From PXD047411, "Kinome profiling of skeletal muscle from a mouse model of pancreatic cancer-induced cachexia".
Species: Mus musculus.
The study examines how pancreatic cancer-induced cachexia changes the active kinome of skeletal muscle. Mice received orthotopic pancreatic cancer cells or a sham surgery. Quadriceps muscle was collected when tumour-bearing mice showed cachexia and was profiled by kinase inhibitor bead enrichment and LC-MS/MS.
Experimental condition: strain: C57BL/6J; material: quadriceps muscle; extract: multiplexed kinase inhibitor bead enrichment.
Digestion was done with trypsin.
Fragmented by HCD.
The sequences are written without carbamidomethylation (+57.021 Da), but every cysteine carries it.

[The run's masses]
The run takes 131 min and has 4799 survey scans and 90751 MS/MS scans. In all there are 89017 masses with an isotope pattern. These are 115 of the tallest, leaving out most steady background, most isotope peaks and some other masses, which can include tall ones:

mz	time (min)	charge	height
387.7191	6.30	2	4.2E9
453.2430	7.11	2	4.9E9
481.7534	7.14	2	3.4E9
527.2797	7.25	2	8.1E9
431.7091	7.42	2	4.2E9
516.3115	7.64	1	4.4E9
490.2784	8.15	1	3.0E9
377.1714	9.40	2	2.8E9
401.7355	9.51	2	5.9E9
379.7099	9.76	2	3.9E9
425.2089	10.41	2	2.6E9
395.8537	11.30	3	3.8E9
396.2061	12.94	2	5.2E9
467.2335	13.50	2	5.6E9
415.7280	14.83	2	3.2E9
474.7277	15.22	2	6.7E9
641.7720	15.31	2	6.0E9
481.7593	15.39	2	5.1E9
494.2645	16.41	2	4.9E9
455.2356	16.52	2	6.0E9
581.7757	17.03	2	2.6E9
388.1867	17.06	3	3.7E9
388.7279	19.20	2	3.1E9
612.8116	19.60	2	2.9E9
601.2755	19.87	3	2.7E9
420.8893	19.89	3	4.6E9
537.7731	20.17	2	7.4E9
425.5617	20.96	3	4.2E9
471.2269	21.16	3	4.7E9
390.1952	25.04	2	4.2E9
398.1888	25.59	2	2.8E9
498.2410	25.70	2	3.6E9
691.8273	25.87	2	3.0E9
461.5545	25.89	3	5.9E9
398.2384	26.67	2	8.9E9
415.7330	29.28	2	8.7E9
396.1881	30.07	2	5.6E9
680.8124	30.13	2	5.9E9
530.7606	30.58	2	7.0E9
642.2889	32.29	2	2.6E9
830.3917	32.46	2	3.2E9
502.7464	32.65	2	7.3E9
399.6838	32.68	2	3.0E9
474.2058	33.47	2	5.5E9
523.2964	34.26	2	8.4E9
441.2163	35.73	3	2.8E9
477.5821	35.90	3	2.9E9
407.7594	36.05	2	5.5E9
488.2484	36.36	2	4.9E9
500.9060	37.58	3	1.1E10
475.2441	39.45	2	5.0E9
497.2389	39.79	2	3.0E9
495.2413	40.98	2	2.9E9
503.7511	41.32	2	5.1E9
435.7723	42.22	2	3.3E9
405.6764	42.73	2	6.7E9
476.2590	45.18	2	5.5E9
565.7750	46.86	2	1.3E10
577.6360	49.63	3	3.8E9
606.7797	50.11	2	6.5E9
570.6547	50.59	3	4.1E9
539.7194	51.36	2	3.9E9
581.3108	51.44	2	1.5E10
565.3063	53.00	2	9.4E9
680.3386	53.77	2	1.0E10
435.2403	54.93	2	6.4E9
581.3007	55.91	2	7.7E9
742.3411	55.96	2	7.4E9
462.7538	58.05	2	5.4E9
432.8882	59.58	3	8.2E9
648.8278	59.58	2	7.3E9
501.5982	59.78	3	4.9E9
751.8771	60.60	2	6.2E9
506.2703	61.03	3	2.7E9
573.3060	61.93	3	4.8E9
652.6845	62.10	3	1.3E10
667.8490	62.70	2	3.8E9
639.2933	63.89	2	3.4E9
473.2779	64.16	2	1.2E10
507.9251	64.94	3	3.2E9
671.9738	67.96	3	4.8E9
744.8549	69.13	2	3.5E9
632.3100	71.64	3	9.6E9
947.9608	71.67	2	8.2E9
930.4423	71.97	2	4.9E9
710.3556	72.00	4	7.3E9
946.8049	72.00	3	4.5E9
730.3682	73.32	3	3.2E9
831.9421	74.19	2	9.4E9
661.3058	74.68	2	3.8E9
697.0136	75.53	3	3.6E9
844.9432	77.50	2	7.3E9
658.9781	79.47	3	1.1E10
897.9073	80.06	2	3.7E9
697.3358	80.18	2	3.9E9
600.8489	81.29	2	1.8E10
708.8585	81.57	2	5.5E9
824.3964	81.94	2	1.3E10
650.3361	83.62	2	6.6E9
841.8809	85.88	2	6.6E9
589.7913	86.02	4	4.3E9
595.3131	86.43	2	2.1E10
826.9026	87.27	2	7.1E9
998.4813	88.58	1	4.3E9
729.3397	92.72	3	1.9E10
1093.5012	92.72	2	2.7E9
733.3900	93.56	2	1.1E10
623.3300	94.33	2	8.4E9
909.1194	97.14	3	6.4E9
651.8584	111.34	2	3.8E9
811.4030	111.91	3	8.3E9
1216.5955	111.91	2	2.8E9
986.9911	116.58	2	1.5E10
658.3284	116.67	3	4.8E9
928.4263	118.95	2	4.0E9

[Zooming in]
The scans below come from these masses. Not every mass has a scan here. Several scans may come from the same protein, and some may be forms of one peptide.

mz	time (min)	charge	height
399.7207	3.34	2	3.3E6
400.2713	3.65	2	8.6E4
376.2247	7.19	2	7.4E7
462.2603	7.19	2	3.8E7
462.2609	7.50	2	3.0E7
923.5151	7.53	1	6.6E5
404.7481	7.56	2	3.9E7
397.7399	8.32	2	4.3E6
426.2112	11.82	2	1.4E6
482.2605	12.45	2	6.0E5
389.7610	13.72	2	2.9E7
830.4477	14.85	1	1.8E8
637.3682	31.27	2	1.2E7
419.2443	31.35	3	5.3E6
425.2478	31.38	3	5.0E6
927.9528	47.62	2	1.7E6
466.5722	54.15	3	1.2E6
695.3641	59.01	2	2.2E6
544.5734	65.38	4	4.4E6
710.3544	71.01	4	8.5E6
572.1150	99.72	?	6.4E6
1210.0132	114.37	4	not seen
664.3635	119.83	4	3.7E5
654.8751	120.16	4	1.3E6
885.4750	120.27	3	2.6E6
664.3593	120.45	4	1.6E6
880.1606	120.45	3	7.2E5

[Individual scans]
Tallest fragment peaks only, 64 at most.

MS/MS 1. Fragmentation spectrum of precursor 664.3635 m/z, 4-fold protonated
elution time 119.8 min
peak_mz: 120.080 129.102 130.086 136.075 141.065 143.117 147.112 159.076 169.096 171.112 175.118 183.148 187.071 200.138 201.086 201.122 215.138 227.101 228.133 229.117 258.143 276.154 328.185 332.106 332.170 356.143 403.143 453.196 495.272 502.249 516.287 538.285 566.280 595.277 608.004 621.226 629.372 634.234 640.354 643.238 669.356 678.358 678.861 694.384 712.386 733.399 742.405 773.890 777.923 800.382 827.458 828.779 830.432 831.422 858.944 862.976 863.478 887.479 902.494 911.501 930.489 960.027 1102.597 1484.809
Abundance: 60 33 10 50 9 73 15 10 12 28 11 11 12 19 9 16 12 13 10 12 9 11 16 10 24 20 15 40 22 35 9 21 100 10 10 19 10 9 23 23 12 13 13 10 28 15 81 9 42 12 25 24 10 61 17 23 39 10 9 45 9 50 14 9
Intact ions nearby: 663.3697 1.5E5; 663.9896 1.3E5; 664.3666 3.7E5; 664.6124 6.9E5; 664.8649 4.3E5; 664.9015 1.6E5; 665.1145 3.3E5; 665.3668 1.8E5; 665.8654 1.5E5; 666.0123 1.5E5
Peak assignments: none
Shortlist: no reliable match

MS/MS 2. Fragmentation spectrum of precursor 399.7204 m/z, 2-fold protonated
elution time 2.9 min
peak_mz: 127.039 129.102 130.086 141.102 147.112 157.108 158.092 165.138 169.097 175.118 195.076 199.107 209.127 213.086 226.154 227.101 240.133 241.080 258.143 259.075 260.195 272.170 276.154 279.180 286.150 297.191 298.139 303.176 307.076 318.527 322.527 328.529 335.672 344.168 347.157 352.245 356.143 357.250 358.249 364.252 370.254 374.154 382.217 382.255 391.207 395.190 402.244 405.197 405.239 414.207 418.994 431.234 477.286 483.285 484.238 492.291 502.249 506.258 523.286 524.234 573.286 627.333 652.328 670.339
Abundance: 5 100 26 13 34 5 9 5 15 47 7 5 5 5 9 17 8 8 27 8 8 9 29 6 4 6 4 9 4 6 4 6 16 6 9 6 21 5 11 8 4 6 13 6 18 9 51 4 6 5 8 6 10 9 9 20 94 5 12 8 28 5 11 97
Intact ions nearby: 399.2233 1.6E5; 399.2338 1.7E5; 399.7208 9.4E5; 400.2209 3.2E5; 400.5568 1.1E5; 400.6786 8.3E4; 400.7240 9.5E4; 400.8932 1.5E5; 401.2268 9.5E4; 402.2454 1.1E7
Peak assignments:
y1+: 147.11
y2+: 276.15
y3+: 405.20
y4+: 502.25
y5+: 573.29
y6+: 670.34
y6++: 335.67
b2+: 226.15
b3+: 297.19
b5+: 523.29
b6+: 652.33
y1-H2O+: 129.10
y1-NH3+: 130.09
y2-H2O+: 258.14
y4-H2O+: 484.24
b2-NH3+: 209.13
b3-H2O+: 279.18
b5-NH3+: 506.26
parent-NH3++: 391.21
int(PA-CO): 141.10
int(PA): 169.10
int(PE-CO): 199.11
int(PE): 227.10
int(APE): 298.14
int(PEE): 356.14
int(PAPE): 395.19
int(PAPEE): 524.23
Shortlist:
* KPAPEEK	confident, 99%

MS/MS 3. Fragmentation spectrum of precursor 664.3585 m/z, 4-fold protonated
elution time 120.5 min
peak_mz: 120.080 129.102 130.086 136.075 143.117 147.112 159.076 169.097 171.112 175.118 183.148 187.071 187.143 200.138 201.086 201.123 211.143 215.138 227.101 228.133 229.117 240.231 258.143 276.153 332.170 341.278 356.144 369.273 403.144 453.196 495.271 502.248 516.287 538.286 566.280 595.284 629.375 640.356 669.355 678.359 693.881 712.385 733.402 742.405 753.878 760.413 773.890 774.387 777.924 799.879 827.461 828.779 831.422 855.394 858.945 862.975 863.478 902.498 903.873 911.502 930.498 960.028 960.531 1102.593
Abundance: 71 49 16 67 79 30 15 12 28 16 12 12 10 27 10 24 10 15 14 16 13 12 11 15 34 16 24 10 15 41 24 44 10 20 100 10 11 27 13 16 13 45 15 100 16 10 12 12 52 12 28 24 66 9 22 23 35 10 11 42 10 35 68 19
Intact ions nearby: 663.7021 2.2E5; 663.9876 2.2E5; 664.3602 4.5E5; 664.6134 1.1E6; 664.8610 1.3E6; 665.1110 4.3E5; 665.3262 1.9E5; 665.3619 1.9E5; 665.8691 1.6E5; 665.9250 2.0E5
Peak assignments: none
Shortlist: not identified

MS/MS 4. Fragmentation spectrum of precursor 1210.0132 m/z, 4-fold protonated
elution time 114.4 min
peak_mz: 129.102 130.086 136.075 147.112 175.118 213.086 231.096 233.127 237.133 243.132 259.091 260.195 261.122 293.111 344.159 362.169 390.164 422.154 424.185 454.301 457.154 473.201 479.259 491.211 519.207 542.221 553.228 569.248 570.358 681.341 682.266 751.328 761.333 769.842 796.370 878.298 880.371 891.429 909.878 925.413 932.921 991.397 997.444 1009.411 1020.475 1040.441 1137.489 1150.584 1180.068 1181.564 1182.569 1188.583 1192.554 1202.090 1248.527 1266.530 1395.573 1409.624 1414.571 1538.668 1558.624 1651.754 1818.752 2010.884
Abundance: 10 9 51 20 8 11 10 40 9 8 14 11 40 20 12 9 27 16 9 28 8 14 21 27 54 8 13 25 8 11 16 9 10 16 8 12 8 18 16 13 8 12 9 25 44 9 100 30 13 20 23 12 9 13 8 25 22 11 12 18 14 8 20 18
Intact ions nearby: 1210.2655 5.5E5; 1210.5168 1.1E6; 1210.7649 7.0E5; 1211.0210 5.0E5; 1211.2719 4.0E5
Peak assignments:
y1+: 147.11
y2+: 260.20
y5+: 681.34
y6+: 796.37
y7+: 925.41
y8+: 1040.44
y9+: 1137.49
y9++: 569.25
y10+: 1266.53
y11+: 1395.57
y12+: 1558.62
y14+: 1818.75
y14++: 909.88
b2+: 237.13
b4+: 479.26
b7+: 891.43
b8+: 1020.48
b11+: 1409.62
b12+: 1538.67
b12++: 769.84
b13+: 1651.75
b16+: 2010.88
y1-H2O+: 129.10
y1-NH3+: 130.09
y10-H2O+: 1248.53
int(PD): 213.09
int(ET): 231.10
int(PY-CO): 233.13
int(IE): 243.13
int(EE): 259.09
int(PY): 261.12
int(YE): 293.11
int(PYT-H2O): 344.16
int(PYT): 362.17
int(EPY): 390.16
int(YEE): 422.15
int(PYY): 424.19
int(PDED): 457.15
int(TEPY): 491.21
int(EEPY): 519.21
int(EPWE): 542.22
int(EPYY): 553.23
int(PYYEE): 682.27
int(PYTEPY): 751.33
int(PYEELE): 761.33
immonium Y: 136.08
Shortlist:
* VHIEPWEEPYEELETEPYTEPYEEPYYEEPDEDYEEIK	confident, 99%

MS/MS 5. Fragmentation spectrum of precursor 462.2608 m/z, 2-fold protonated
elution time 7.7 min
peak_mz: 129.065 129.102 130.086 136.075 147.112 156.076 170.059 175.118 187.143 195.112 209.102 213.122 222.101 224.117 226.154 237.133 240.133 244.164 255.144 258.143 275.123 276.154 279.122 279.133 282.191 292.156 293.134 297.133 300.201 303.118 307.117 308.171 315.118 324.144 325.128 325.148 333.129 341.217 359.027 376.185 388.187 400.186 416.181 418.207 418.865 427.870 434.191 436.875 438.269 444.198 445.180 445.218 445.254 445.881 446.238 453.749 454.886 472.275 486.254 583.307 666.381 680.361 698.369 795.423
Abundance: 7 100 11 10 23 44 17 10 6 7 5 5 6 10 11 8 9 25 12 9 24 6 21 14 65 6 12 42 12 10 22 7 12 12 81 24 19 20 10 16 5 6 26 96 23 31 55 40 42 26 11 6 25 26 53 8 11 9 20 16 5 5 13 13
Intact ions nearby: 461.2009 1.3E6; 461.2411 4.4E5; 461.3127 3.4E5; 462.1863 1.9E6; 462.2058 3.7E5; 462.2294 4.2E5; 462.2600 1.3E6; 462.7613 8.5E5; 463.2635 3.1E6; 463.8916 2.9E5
Peak assignments:
y1+: 147.11
y2+: 244.16
y3+: 341.22
y4+: 438.27
y6+: 666.38
y7+: 795.42
b2+: 258.14
b4+: 486.25
b5+: 583.31
b5++: 292.16
b6+: 680.36
y1-H2O+: 129.10
y1-NH3+: 130.09
y2-H2O+: 226.15
b2-H2O+: 240.13
parent-NH3++: 453.75
Shortlist:
* KEEVPPPK	confident, 99%

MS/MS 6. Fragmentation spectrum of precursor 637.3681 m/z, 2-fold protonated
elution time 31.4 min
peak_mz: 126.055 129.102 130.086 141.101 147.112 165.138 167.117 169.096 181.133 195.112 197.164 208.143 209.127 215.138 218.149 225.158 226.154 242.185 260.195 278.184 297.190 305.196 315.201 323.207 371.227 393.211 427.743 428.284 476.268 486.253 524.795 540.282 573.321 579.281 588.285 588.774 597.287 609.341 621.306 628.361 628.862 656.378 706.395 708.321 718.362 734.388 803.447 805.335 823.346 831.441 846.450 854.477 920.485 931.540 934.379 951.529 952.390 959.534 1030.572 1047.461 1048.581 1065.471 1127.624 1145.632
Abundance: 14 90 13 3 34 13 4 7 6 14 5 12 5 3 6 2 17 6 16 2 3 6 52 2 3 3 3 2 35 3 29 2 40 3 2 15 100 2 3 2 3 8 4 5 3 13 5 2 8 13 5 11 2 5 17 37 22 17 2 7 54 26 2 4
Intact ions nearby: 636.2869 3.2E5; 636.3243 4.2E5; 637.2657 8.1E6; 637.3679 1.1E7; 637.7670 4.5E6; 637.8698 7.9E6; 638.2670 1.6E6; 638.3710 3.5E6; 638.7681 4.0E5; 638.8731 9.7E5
Peak assignments:
y1+: 147.11
y2+: 218.15
y3+: 315.20
y4+: 428.28
y6+: 656.38
y8+: 854.48
y8++: 427.74
y9+: 951.53
y9++: 476.27
y10+: 1048.58
y10++: 524.80
y11+: 1145.63
y11++: 573.32
b2+: 226.15
b3+: 323.21
b8+: 846.45
b9+: 959.53
b11+: 1127.62
y1-H2O+: 129.10
y1-NH3+: 130.09
y3-H2O+: 297.19
y10-H2O+: 1030.57
b2-H2O+: 208.14
b2-NH3+: 209.13
b3-H2O+: 305.20
a9+: 931.54
parent-H2O++: 628.36
int(PA-CO): 141.10
int(PP-CO): 167.12
int(PA): 169.10
int(PP): 195.11
int(PPPT): 393.21
int(PTPMI): 540.28
int(PPPTPM): 621.31
parent-H2O++ M+1: 628.86
Shortlist:
* KPPPPTPMIPAK	confident, 99%

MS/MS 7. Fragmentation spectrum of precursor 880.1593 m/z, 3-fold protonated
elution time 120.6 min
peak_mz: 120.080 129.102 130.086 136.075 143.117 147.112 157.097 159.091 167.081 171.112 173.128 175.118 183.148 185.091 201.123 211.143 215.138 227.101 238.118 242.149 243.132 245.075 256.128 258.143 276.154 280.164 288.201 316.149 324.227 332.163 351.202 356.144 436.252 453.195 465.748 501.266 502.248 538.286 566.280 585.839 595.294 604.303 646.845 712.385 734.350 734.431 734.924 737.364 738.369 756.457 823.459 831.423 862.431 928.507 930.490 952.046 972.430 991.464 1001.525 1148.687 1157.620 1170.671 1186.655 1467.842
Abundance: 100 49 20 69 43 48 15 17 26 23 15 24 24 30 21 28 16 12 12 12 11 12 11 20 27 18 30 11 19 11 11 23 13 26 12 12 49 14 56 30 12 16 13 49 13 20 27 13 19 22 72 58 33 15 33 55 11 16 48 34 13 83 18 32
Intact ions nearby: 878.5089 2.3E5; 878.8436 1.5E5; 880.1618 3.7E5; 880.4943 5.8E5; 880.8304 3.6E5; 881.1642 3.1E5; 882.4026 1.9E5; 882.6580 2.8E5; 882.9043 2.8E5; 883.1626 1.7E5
Peak assignments: none
Shortlist: no reliable match

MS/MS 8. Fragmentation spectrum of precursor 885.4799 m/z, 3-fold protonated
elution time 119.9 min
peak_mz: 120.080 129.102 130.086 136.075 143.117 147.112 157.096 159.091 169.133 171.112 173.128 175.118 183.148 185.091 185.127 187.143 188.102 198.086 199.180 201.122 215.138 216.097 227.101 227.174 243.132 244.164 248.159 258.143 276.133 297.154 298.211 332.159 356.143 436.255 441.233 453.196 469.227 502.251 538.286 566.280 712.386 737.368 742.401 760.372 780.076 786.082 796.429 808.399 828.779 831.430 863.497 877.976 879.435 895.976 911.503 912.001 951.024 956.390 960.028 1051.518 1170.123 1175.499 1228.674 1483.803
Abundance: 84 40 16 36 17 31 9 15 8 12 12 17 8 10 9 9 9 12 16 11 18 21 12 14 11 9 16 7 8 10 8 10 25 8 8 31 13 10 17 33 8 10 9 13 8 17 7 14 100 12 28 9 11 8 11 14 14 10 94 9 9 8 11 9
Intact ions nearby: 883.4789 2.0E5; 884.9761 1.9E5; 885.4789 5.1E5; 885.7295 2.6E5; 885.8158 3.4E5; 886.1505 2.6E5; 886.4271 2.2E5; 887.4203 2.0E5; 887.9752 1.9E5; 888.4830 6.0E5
Peak assignments: none
Shortlist: unassigned

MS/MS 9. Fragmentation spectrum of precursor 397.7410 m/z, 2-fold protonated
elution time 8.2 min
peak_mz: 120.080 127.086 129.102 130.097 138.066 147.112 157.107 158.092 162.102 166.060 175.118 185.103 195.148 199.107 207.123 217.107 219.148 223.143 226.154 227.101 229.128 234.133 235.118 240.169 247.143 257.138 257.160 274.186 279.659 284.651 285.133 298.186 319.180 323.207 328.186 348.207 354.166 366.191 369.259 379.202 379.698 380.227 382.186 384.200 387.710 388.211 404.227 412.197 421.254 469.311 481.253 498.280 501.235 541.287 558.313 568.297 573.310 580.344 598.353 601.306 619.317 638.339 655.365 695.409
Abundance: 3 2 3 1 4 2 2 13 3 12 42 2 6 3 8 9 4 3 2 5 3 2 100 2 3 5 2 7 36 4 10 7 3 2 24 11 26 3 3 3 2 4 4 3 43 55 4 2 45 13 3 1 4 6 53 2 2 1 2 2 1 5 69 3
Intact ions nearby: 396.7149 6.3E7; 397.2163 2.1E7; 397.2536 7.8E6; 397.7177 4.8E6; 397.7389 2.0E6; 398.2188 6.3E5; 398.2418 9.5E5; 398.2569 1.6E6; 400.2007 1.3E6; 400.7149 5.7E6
Peak assignments:
y1+: 147.11
y4+: 469.31
y5+: 598.35
y6+: 695.41
y6++: 348.21
y1-H2O+: 129.10
y5-H2O+: 580.34
Shortlist:
* VPEPPKK	probable, 90%

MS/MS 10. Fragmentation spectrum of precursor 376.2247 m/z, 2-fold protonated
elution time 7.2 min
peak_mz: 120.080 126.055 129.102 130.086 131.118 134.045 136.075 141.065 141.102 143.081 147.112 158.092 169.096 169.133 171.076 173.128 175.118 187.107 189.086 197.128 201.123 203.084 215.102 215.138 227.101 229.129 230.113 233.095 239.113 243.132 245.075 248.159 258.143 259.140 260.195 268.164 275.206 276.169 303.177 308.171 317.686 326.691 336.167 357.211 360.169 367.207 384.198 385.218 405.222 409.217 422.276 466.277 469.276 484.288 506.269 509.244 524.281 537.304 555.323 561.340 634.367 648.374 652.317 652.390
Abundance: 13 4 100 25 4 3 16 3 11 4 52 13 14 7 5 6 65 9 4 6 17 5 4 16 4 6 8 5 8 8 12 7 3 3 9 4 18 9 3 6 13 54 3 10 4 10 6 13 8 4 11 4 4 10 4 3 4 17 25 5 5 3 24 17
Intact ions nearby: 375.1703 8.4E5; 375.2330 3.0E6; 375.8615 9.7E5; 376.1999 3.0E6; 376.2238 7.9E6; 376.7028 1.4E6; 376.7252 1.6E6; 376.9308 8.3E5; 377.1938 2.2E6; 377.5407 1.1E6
Peak assignments:
y1+: 147.11
y2+: 248.16
y3+: 385.22
y4+: 484.29
y5+: 555.32
y6++: 326.69
b2+: 197.13
b3+: 268.16
y1-H2O+: 129.10
y1-NH3+: 130.09
y3-H2O+: 367.21
y4-H2O+: 466.28
y6-H2O+: 634.37
y6-H2O++: 317.69
a2+: 169.13
int(AVH): 308.17
int(PAVH): 405.22
int(AVHT): 409.22
int(PAVHT): 506.27
Shortlist:
* VPAVHTK	confident, 99%

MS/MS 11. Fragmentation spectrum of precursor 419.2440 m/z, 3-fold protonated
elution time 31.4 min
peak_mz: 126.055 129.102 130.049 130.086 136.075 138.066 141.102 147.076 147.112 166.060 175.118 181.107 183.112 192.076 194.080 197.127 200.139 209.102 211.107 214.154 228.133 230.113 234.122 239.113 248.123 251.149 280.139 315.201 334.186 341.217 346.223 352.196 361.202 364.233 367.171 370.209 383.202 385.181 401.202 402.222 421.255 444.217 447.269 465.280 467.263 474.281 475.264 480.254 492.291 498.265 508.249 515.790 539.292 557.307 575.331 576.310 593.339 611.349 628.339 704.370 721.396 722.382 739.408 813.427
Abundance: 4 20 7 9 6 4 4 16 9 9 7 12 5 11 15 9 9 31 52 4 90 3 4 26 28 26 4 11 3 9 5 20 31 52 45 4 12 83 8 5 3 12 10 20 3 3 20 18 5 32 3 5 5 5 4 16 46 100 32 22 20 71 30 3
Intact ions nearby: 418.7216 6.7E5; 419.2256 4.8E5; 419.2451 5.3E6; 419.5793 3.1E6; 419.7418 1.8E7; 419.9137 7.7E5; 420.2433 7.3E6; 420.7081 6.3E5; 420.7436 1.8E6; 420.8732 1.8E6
Peak assignments:
y1+: 147.11
y3+: 315.20
y7+: 739.41
y7++: 370.21
y9++: 467.26
y10++: 515.79
y1-H2O+: 129.10
y1-NH3+: 130.09
y2-H2O+: 200.14
y7-NH3+: 722.38
y7-H2O++: 361.20
Shortlist:
* KPPPPT(-18.01)PMIPAK	unlikely, 35%
* none of these	likely, 65%

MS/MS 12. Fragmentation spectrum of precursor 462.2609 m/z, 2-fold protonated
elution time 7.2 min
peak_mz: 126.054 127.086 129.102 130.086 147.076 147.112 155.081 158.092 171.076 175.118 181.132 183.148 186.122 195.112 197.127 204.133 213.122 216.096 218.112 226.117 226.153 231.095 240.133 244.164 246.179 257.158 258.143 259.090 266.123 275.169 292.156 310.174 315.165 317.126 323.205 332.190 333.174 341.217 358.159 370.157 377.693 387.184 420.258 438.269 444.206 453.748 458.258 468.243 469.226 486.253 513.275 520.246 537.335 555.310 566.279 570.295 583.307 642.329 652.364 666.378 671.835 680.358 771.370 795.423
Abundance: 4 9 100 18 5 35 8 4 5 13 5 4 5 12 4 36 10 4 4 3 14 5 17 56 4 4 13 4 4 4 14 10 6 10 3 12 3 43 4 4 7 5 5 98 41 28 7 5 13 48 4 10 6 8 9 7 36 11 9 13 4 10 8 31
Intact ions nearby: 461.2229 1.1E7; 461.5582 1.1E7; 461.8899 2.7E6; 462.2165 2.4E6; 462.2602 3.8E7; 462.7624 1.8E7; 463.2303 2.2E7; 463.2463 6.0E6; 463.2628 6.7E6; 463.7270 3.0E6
Same precursor as scan 5. Recurring here: that scan's b5++, b6+, y1+, y2+, y3+, y4+, y6+ and y7+.
Peak assignments:
y1+: 147.11
y2+: 244.16
y3+: 341.22
y4+: 438.27
y5+: 537.34
y6+: 666.38
y7+: 795.42
b2+: 258.14
b3+: 387.18
b4+: 486.25
b5+: 583.31
b5++: 292.16
b6+: 680.36
y1-H2O+: 129.10
y1-NH3+: 130.09
y2-H2O+: 226.15
y3-H2O+: 323.21
y4-H2O+: 420.26
b2-H2O+: 240.13
b3-NH3+: 370.16
b4-H2O+: 468.24
b4-NH3+: 469.23
b5-NH3+: 566.28
a4+: 458.26
a5+: 555.31
a6+: 652.36
parent-NH3++: 453.75
int(PP): 195.11
int(VP): 197.13
int(EE-CO): 231.10
int(EE): 259.09
int(EEV): 358.16
Shortlist:
* KEEVPPPK	confident, 99%

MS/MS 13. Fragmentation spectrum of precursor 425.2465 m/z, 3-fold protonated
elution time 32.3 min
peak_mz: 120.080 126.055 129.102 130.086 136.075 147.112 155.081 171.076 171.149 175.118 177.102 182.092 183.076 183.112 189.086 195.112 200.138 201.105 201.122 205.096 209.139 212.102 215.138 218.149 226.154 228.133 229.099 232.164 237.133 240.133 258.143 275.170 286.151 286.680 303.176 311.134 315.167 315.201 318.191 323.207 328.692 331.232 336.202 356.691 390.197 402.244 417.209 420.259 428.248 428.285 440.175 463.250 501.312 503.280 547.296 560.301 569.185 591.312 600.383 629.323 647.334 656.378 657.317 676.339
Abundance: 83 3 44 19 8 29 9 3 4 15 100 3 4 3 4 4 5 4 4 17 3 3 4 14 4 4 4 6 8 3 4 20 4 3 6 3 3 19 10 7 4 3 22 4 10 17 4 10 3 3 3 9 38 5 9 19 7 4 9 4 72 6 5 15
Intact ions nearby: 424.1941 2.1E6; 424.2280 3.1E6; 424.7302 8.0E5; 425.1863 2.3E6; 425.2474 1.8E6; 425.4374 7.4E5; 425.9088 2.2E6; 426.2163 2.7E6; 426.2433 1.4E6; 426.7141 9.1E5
Same neutral mass as scan 6, in a different charge state. The peaks in common include that scan's b2+, b3+, y1+, y2+, y3+, y4+ and y6+.
Peak assignments:
y1+: 147.11
y2+: 218.15
y3+: 315.20
y4+: 428.29
y6+: 656.38
y6++: 328.69
b2+: 226.15
b3+: 323.21
b4+: 420.26
y1-H2O+: 129.10
y1-NH3+: 130.09
y2-H2O+: 200.14
y2-NH3+: 201.12
b4-H2O+: 402.24
Shortlist:
* KPPPPTPMIPAK	confident, 99%
Likely also present: GFSGLDGAK, charge 2, m/z 426.22; its peaks: b2+ 205.10, y3+ 275.17, y4+ 390.20, y5+ 503.28, y6+ 560.30, y7+ 647.33

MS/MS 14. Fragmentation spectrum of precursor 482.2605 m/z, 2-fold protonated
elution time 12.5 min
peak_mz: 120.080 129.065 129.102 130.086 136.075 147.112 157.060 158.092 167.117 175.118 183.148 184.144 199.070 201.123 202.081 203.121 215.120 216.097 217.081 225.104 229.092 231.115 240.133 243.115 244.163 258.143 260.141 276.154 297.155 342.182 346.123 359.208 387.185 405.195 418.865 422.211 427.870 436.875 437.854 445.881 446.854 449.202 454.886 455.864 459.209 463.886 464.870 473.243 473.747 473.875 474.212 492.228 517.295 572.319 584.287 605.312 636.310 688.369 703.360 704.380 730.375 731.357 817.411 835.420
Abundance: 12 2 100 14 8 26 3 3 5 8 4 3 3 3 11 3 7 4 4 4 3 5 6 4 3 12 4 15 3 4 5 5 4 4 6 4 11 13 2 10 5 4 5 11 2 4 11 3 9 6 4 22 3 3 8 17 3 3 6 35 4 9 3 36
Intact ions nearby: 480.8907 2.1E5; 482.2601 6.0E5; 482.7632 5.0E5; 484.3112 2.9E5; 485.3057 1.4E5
Peak assignments:
y1+: 147.11
y2+: 276.15
y3+: 405.20
y4+: 492.23
y5+: 605.31
y6+: 704.38
y7+: 835.42
b2+: 260.14
b3+: 359.21
b6+: 688.37
b7+: 817.41
y1-H2O+: 129.10
y1-NH3+: 130.09
y2-H2O+: 258.14
y3-H2O+: 387.19
b2-NH3+: 243.12
b3-NH3+: 342.18
parent-NH3++: 473.75
int(SEE): 346.12
int(ISEE): 459.21
Shortlist:
* KMVISEEK	confident, 99%

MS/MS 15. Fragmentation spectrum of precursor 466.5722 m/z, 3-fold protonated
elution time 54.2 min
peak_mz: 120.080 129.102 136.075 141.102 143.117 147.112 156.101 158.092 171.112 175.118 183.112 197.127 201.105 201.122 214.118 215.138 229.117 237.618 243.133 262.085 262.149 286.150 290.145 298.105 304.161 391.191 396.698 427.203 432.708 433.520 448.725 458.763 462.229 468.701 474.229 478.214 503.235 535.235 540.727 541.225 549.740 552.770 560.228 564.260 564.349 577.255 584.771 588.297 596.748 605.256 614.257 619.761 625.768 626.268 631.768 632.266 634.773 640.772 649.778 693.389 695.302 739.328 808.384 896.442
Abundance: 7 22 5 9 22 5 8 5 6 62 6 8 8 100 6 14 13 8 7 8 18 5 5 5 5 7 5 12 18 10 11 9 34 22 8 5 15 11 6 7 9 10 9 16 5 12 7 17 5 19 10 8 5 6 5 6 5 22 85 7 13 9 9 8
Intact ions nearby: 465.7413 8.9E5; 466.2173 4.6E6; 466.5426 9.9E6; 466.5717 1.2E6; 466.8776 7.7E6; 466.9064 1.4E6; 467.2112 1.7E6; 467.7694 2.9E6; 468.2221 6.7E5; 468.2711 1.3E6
Peak assignments:
y1+: 175.12
y2+: 262.15
y4+: 474.23
y4++: 237.62
y8+: 896.44
y8++: 448.73
b2+: 243.13
y1-NH3+: 158.09
y7-H2O++: 391.19
a2+: 215.14
Shortlist:
* LEMKPPDIPDSR	probable, 90%
Likely also present: DIVNM(+15.99)LMHHDR, charge 3, m/z 466.22; its peaks: b2+ 229.12, y2+ 290.15, y3+ 427.20, y4+ 564.26, y5+ 695.30, y6+ 808.38

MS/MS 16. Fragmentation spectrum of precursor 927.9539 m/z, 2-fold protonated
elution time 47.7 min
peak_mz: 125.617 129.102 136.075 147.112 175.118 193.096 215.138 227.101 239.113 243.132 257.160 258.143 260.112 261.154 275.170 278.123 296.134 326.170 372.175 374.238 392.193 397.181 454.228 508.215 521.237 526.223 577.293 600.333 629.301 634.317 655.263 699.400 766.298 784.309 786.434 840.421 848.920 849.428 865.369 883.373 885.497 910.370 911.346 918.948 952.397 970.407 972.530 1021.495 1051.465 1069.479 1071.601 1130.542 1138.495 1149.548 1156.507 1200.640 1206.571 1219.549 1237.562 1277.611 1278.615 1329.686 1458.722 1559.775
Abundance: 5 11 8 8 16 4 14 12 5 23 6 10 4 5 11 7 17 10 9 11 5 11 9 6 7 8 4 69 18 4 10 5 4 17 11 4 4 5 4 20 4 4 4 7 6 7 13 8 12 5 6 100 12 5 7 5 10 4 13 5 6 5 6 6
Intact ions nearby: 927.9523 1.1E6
Peak assignments:
y1+: 147.11
y2+: 275.17
y3+: 374.24
y5+: 600.33
y6+: 699.40
y7+: 786.43
y8+: 885.50
y9+: 972.53
y10+: 1071.60
y11+: 1200.64
y12+: 1329.69
y13+: 1458.72
y14+: 1559.78
y15++: 848.92
b3+: 296.13
b4+: 397.18
b5+: 526.22
b6+: 655.26
b7+: 784.31
b8+: 883.37
b9+: 970.41
b10+: 1069.48
b11+: 1156.51
y1-H2O+: 129.10
y2-H2O+: 257.16
y2-NH3+: 258.14
b3-H2O+: 278.12
b5-H2O+: 508.22
b7-H2O+: 766.30
b8-H2O+: 865.37
b9-H2O+: 952.40
b10-H2O+: 1051.47
b11-H2O+: 1138.50
b12-H2O+: 1237.56
parent-H2O++: 918.95
int(PE): 227.10
int(HT): 239.11
int(VPE): 326.17
int(PEVQ): 454.23
y15++ M+1: 849.43
Shortlist:
* ASHTEEEVSVSVPEVQK	confident, 99%

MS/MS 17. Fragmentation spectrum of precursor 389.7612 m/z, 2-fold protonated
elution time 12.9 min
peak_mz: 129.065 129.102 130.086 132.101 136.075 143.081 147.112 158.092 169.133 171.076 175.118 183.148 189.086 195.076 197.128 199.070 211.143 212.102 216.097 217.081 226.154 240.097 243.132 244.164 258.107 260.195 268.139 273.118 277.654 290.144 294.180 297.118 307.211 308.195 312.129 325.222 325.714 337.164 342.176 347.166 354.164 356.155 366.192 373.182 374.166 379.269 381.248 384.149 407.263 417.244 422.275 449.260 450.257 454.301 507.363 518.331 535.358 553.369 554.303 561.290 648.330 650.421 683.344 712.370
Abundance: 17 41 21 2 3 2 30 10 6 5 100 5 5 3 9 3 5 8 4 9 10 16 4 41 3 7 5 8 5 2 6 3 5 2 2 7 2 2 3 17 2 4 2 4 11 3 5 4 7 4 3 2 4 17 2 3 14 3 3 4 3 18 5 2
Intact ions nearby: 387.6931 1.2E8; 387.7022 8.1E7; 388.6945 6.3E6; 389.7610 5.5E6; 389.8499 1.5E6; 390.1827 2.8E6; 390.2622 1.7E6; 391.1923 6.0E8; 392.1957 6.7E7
Peak assignments:
y1+: 147.11
y2+: 244.16
y4+: 454.30
y5+: 553.37
y6+: 650.42
y6++: 325.71
b2+: 226.15
b3+: 325.22
b4+: 422.28
b5+: 535.36
y1-H2O+: 129.10
y1-NH3+: 130.09
b3-H2O+: 307.21
b3-NH3+: 308.20
b5-NH3+: 518.33
a5+: 507.36
parent-NH3++: 381.25
int(PVP): 294.18
int(PVPI): 407.26
Shortlist:
* KPVPIPK	confident, 99%

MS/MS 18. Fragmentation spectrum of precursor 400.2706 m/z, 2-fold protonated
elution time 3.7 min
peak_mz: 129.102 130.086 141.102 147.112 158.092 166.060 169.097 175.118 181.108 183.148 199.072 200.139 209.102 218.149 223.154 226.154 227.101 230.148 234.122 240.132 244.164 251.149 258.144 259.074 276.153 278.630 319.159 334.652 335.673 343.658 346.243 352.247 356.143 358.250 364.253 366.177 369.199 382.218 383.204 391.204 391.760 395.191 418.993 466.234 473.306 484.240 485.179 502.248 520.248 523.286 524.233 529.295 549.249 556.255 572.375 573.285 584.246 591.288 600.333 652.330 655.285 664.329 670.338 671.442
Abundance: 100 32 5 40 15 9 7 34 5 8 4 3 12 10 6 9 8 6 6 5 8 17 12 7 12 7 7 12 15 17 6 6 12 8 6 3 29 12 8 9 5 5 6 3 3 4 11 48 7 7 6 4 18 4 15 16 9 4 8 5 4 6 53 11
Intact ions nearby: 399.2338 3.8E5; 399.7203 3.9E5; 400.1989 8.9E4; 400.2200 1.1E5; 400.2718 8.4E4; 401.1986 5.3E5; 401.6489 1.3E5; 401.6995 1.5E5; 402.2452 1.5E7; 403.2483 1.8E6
Peak assignments:
y1+: 147.11
y2+: 244.16
y4+: 473.31
y5+: 572.38
y6+: 671.44
y1-H2O+: 129.10
y1-NH3+: 130.09
y2-H2O+: 226.15
parent-NH3++: 391.76
Shortlist:
* KVVTKPK	probable, 90%
Likely also present: HAM(+15.99)EVAK, charge 2, m/z 401.20; its peaks: b2+ 209.10, y2+ 218.15, b4+ 485.18, b5+ 584.25, b6+ 655.29, y6+ 664.33

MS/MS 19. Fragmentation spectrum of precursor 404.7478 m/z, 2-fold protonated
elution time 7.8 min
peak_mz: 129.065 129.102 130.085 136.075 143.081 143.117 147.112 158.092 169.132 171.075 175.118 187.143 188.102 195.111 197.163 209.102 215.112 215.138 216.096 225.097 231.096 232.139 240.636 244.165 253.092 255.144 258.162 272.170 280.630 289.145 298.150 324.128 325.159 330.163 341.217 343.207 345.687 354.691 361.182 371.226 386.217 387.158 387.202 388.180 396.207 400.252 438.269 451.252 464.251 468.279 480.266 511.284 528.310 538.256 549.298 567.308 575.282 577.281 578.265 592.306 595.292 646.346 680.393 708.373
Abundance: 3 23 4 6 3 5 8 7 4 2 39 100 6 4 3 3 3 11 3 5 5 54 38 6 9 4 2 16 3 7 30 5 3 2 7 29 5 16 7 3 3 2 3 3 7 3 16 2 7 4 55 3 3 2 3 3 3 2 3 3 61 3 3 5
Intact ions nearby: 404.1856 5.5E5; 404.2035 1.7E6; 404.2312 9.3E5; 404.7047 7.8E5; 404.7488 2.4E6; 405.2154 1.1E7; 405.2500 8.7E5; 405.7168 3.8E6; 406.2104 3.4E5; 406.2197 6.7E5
Peak assignments:
y1+: 147.11
y2+: 244.17
y3+: 341.22
y4+: 438.27
y5+: 567.31
y6+: 680.39
b3+: 371.23
b4+: 468.28
y1-H2O+: 129.10
y1-NH3+: 130.09
y5-H2O+: 549.30
b4-NH3+: 451.25
Shortlist:
* KIEPPPK	probable, 90%

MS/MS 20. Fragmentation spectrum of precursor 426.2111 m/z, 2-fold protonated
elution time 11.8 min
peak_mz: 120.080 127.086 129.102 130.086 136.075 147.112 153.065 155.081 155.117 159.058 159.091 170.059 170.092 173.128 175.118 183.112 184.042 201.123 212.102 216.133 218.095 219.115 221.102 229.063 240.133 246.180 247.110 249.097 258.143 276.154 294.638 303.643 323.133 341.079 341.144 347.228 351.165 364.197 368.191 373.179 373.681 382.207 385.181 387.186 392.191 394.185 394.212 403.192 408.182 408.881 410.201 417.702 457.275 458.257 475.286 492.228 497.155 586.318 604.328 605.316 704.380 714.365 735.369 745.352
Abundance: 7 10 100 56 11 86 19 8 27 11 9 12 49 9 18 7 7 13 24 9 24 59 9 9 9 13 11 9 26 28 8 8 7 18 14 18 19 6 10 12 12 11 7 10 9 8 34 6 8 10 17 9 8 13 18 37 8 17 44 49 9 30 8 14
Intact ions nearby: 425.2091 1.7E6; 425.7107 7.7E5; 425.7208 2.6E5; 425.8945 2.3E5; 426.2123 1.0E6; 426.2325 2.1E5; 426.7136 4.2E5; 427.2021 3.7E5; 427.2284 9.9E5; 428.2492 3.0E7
Against scan 14, the neutral mass is about 112.10 Da lighter. The peaks in common include scan 14's y1+, y2+, y4+, y5+ and y6+. Shifted by that mass: scan 14's b3+ to 247.11 (b2+ here).
Peak assignments:
y1+: 147.11
y2+: 276.15
y4+: 492.23
y5+: 605.32
y6+: 704.38
b2+: 247.11
y1-H2O+: 129.10
y1-NH3+: 130.09
y2-H2O+: 258.14
y3-H2O+: 387.19
b2-CH4SO+: 183.11
a2+: 219.12
parent-CH4SO++: 394.21
parent-NH3++: 417.70
Shortlist:
* M(+15.99)VISEEK	confident, 99%
Likely also present: NMEQTVK, charge 2, m/z 425.21; its peaks: y2+ 246.18, y3+ 347.23, y4+ 475.29, y5+ 604.33, y6+ 735.37

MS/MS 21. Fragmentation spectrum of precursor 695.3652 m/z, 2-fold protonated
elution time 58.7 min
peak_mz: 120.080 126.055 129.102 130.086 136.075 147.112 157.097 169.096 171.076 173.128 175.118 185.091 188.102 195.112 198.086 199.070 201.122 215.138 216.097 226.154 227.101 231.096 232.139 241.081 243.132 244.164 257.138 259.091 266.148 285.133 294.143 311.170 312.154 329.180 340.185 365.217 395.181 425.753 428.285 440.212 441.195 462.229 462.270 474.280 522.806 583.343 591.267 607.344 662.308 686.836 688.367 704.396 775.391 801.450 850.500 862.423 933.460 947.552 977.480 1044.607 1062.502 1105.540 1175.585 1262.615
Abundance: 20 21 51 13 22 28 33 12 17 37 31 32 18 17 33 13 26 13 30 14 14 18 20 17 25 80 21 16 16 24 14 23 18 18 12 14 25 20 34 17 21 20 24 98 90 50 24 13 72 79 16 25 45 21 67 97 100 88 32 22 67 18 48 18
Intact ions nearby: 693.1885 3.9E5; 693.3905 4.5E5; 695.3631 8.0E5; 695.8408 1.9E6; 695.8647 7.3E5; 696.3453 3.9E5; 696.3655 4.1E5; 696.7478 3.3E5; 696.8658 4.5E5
Peak assignments:
y1+: 147.11
y2+: 244.16
y5+: 583.34
y8+: 850.50
y8++: 425.75
y9+: 947.55
y9++: 474.28
y10+: 1044.61
y10++: 522.81
b2+: 259.09
y1-H2O+: 129.10
y1-NH3+: 130.09
y2-H2O+: 226.15
b2-H2O+: 241.08
a2+: 231.10
int(PPA): 266.15
int(PEI): 340.19
int(PPAV): 365.22
int(PPPAV): 462.27
int(PAVPEI): 607.34
Shortlist:
* EESPPPAVPEIPK	confident, 99%
Likely also present: QSLEASLAETEGR, charge 2, m/z 695.84; its peaks: y1+ 175.12, b2+ 216.10, y2+ 232.14, b3+ 329.18, y4+ 462.23, y5+ 591.27, y6+ 662.31, y7+ 775.39, y8+ 862.42, y9+ 933.46, y10+ 1062.50, y11+ 1175.59, y12+ 1262.62

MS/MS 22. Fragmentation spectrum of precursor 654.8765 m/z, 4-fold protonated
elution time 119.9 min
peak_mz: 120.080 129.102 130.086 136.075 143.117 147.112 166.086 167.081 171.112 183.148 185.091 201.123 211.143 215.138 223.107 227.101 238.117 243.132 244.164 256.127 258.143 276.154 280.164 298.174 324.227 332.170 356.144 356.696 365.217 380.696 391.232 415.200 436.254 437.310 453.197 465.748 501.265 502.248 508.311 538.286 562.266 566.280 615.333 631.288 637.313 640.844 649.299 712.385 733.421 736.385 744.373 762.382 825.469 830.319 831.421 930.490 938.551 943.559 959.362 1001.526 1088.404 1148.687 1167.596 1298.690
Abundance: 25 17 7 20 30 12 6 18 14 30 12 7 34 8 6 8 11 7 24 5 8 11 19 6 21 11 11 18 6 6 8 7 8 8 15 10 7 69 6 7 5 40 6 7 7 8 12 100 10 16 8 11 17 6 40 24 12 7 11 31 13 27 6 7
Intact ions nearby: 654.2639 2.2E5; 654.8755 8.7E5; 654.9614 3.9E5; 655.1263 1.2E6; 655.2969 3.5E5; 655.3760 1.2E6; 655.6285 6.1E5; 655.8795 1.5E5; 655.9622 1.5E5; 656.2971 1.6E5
Peak assignments:
y1+: 147.11
y2+: 276.15
y4+: 502.25
y5+: 615.33
y6+: 712.39
y6++: 356.70
y7+: 825.47
y8+: 938.55
y10+: 1148.69
b2+: 171.11
b4+: 365.22
b7+: 736.39
b9+: 930.49
b10+: 1001.53
y1-H2O+: 129.10
y1-NH3+: 130.09
y2-H2O+: 258.14
a2+: 143.12
int(PS-H2O): 167.08
int(IP-CO): 183.15
int(PS): 185.09
int(SI): 201.12
int(IP): 211.14
int(EI-CO): 215.14
int(PE): 227.10
int(APS-H2O): 238.12
int(EI): 243.13
int(APS): 256.13
int(PSI-H2O): 280.16
int(PSI): 298.17
int(IPL): 324.23
int(PEE): 356.14
int(PPAVA): 436.25
int(IPLL): 437.31
int(PPEE): 453.20
int(PSIPL): 508.31
int(PPEEI): 566.28
Shortlist:
* AVPPEEIPPAVAPSIPLLLPLPEEK	confident, 99%

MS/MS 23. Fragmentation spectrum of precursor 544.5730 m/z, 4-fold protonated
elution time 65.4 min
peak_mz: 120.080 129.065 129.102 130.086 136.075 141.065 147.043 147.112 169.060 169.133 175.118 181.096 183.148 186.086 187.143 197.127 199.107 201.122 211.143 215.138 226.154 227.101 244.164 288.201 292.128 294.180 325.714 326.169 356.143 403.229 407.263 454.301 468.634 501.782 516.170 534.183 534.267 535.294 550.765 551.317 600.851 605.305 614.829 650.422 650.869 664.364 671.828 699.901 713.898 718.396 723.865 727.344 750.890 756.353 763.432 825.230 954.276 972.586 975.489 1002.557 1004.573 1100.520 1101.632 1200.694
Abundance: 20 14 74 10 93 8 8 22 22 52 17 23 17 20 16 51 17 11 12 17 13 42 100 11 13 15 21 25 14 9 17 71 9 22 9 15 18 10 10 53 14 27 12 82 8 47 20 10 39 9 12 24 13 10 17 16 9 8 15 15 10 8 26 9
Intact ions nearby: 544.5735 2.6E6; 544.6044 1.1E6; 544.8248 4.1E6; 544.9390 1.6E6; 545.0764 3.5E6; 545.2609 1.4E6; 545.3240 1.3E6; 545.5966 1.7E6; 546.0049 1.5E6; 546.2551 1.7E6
Peak assignments:
y1+: 147.11
y2+: 244.16
y4+: 454.30
y6+: 650.42
y6++: 325.71
b2+: 197.13
b3+: 326.17
b9+: 972.59
b12++: 664.36
b13++: 713.90
b14++: 763.43
y1-H2O+: 129.10
y1-NH3+: 130.09
y2-H2O+: 226.15
a2+: 169.13
int(PVP): 294.18
int(PEE): 356.14
int(PVPI): 407.26
Shortlist:
* VPEPPKKPVPEEVVPVPIPK	probable, 90%
Likely also present: GQDDLKEQLAMVER, charge 3, m/z 544.60; its peaks: y1+ 175.12, b2+ 186.09, y3+ 403.23, y4+ 534.27, y5+ 605.31, y8+ 975.49

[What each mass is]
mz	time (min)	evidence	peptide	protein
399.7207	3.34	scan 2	KPAPEEK	Ttn
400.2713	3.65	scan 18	KVVTKPK	Ttn
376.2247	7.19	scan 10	VPAVHTK	Ttn
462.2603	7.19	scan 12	KEEVPPPK	Ttn
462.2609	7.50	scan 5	KEEVPPPK	Ttn
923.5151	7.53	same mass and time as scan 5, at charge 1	KEEVPPPK	Ttn
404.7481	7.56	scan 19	KIEPPPK	Ttn (or a close relative)
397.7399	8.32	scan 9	VPEPPKK	Ttn
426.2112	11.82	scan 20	M(+15.99)VISEEK	Ttn
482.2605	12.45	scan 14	KMVISEEK	Ttn
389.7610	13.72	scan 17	KPVPIPK	Ttn
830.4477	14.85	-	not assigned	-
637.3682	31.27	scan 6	KPPPPTPMIPAK	Ttn
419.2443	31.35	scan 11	KPPPPT(-18.01)PMIPAK (only a guess)	Ttn, if the peptide is right
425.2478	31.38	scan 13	KPPPPTPMIPAK	Ttn
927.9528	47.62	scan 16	ASHTEEEVSVSVPEVQK	Ttn
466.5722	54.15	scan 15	LEMKPPDIPDSR	Ttn
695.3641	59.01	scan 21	EESPPPAVPEIPK	Ttn
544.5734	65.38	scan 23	VPEPPKKPVPEEVVPVPIPK	Ttn
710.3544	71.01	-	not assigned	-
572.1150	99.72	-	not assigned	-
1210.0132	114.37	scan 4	VHIEPWEEPYEELETEPYTEPYEEPYYEEPDEDYEEIK	Ttn
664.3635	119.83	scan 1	not assigned	-
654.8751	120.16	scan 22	AVPPEEIPPAVAPSIPLLLPLPEEK	Ttn
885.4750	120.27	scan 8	not assigned	-
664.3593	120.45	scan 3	not assigned	-
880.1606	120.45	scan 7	not assigned	-

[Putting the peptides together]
- Scans 2, 4, 5, 6, 9, 10, 12, 13, 14, 15, 16, 17, 18, 19, 20, 21, 22 and 23: 16 peptides of Titin (Ttn, A2ASS6). These scans cover residues 9818-9829, 9839-9863, 9883-9889, 9900-9911, 9955-9992, 10118-10132, 10136-10152, 10167-10193, 10215-10221, 10237-10243, 10279-10291 and 10304-10311 of its 35213 residues. 1 of the peptides could also come from a close relative. Scan 11 may belong here too.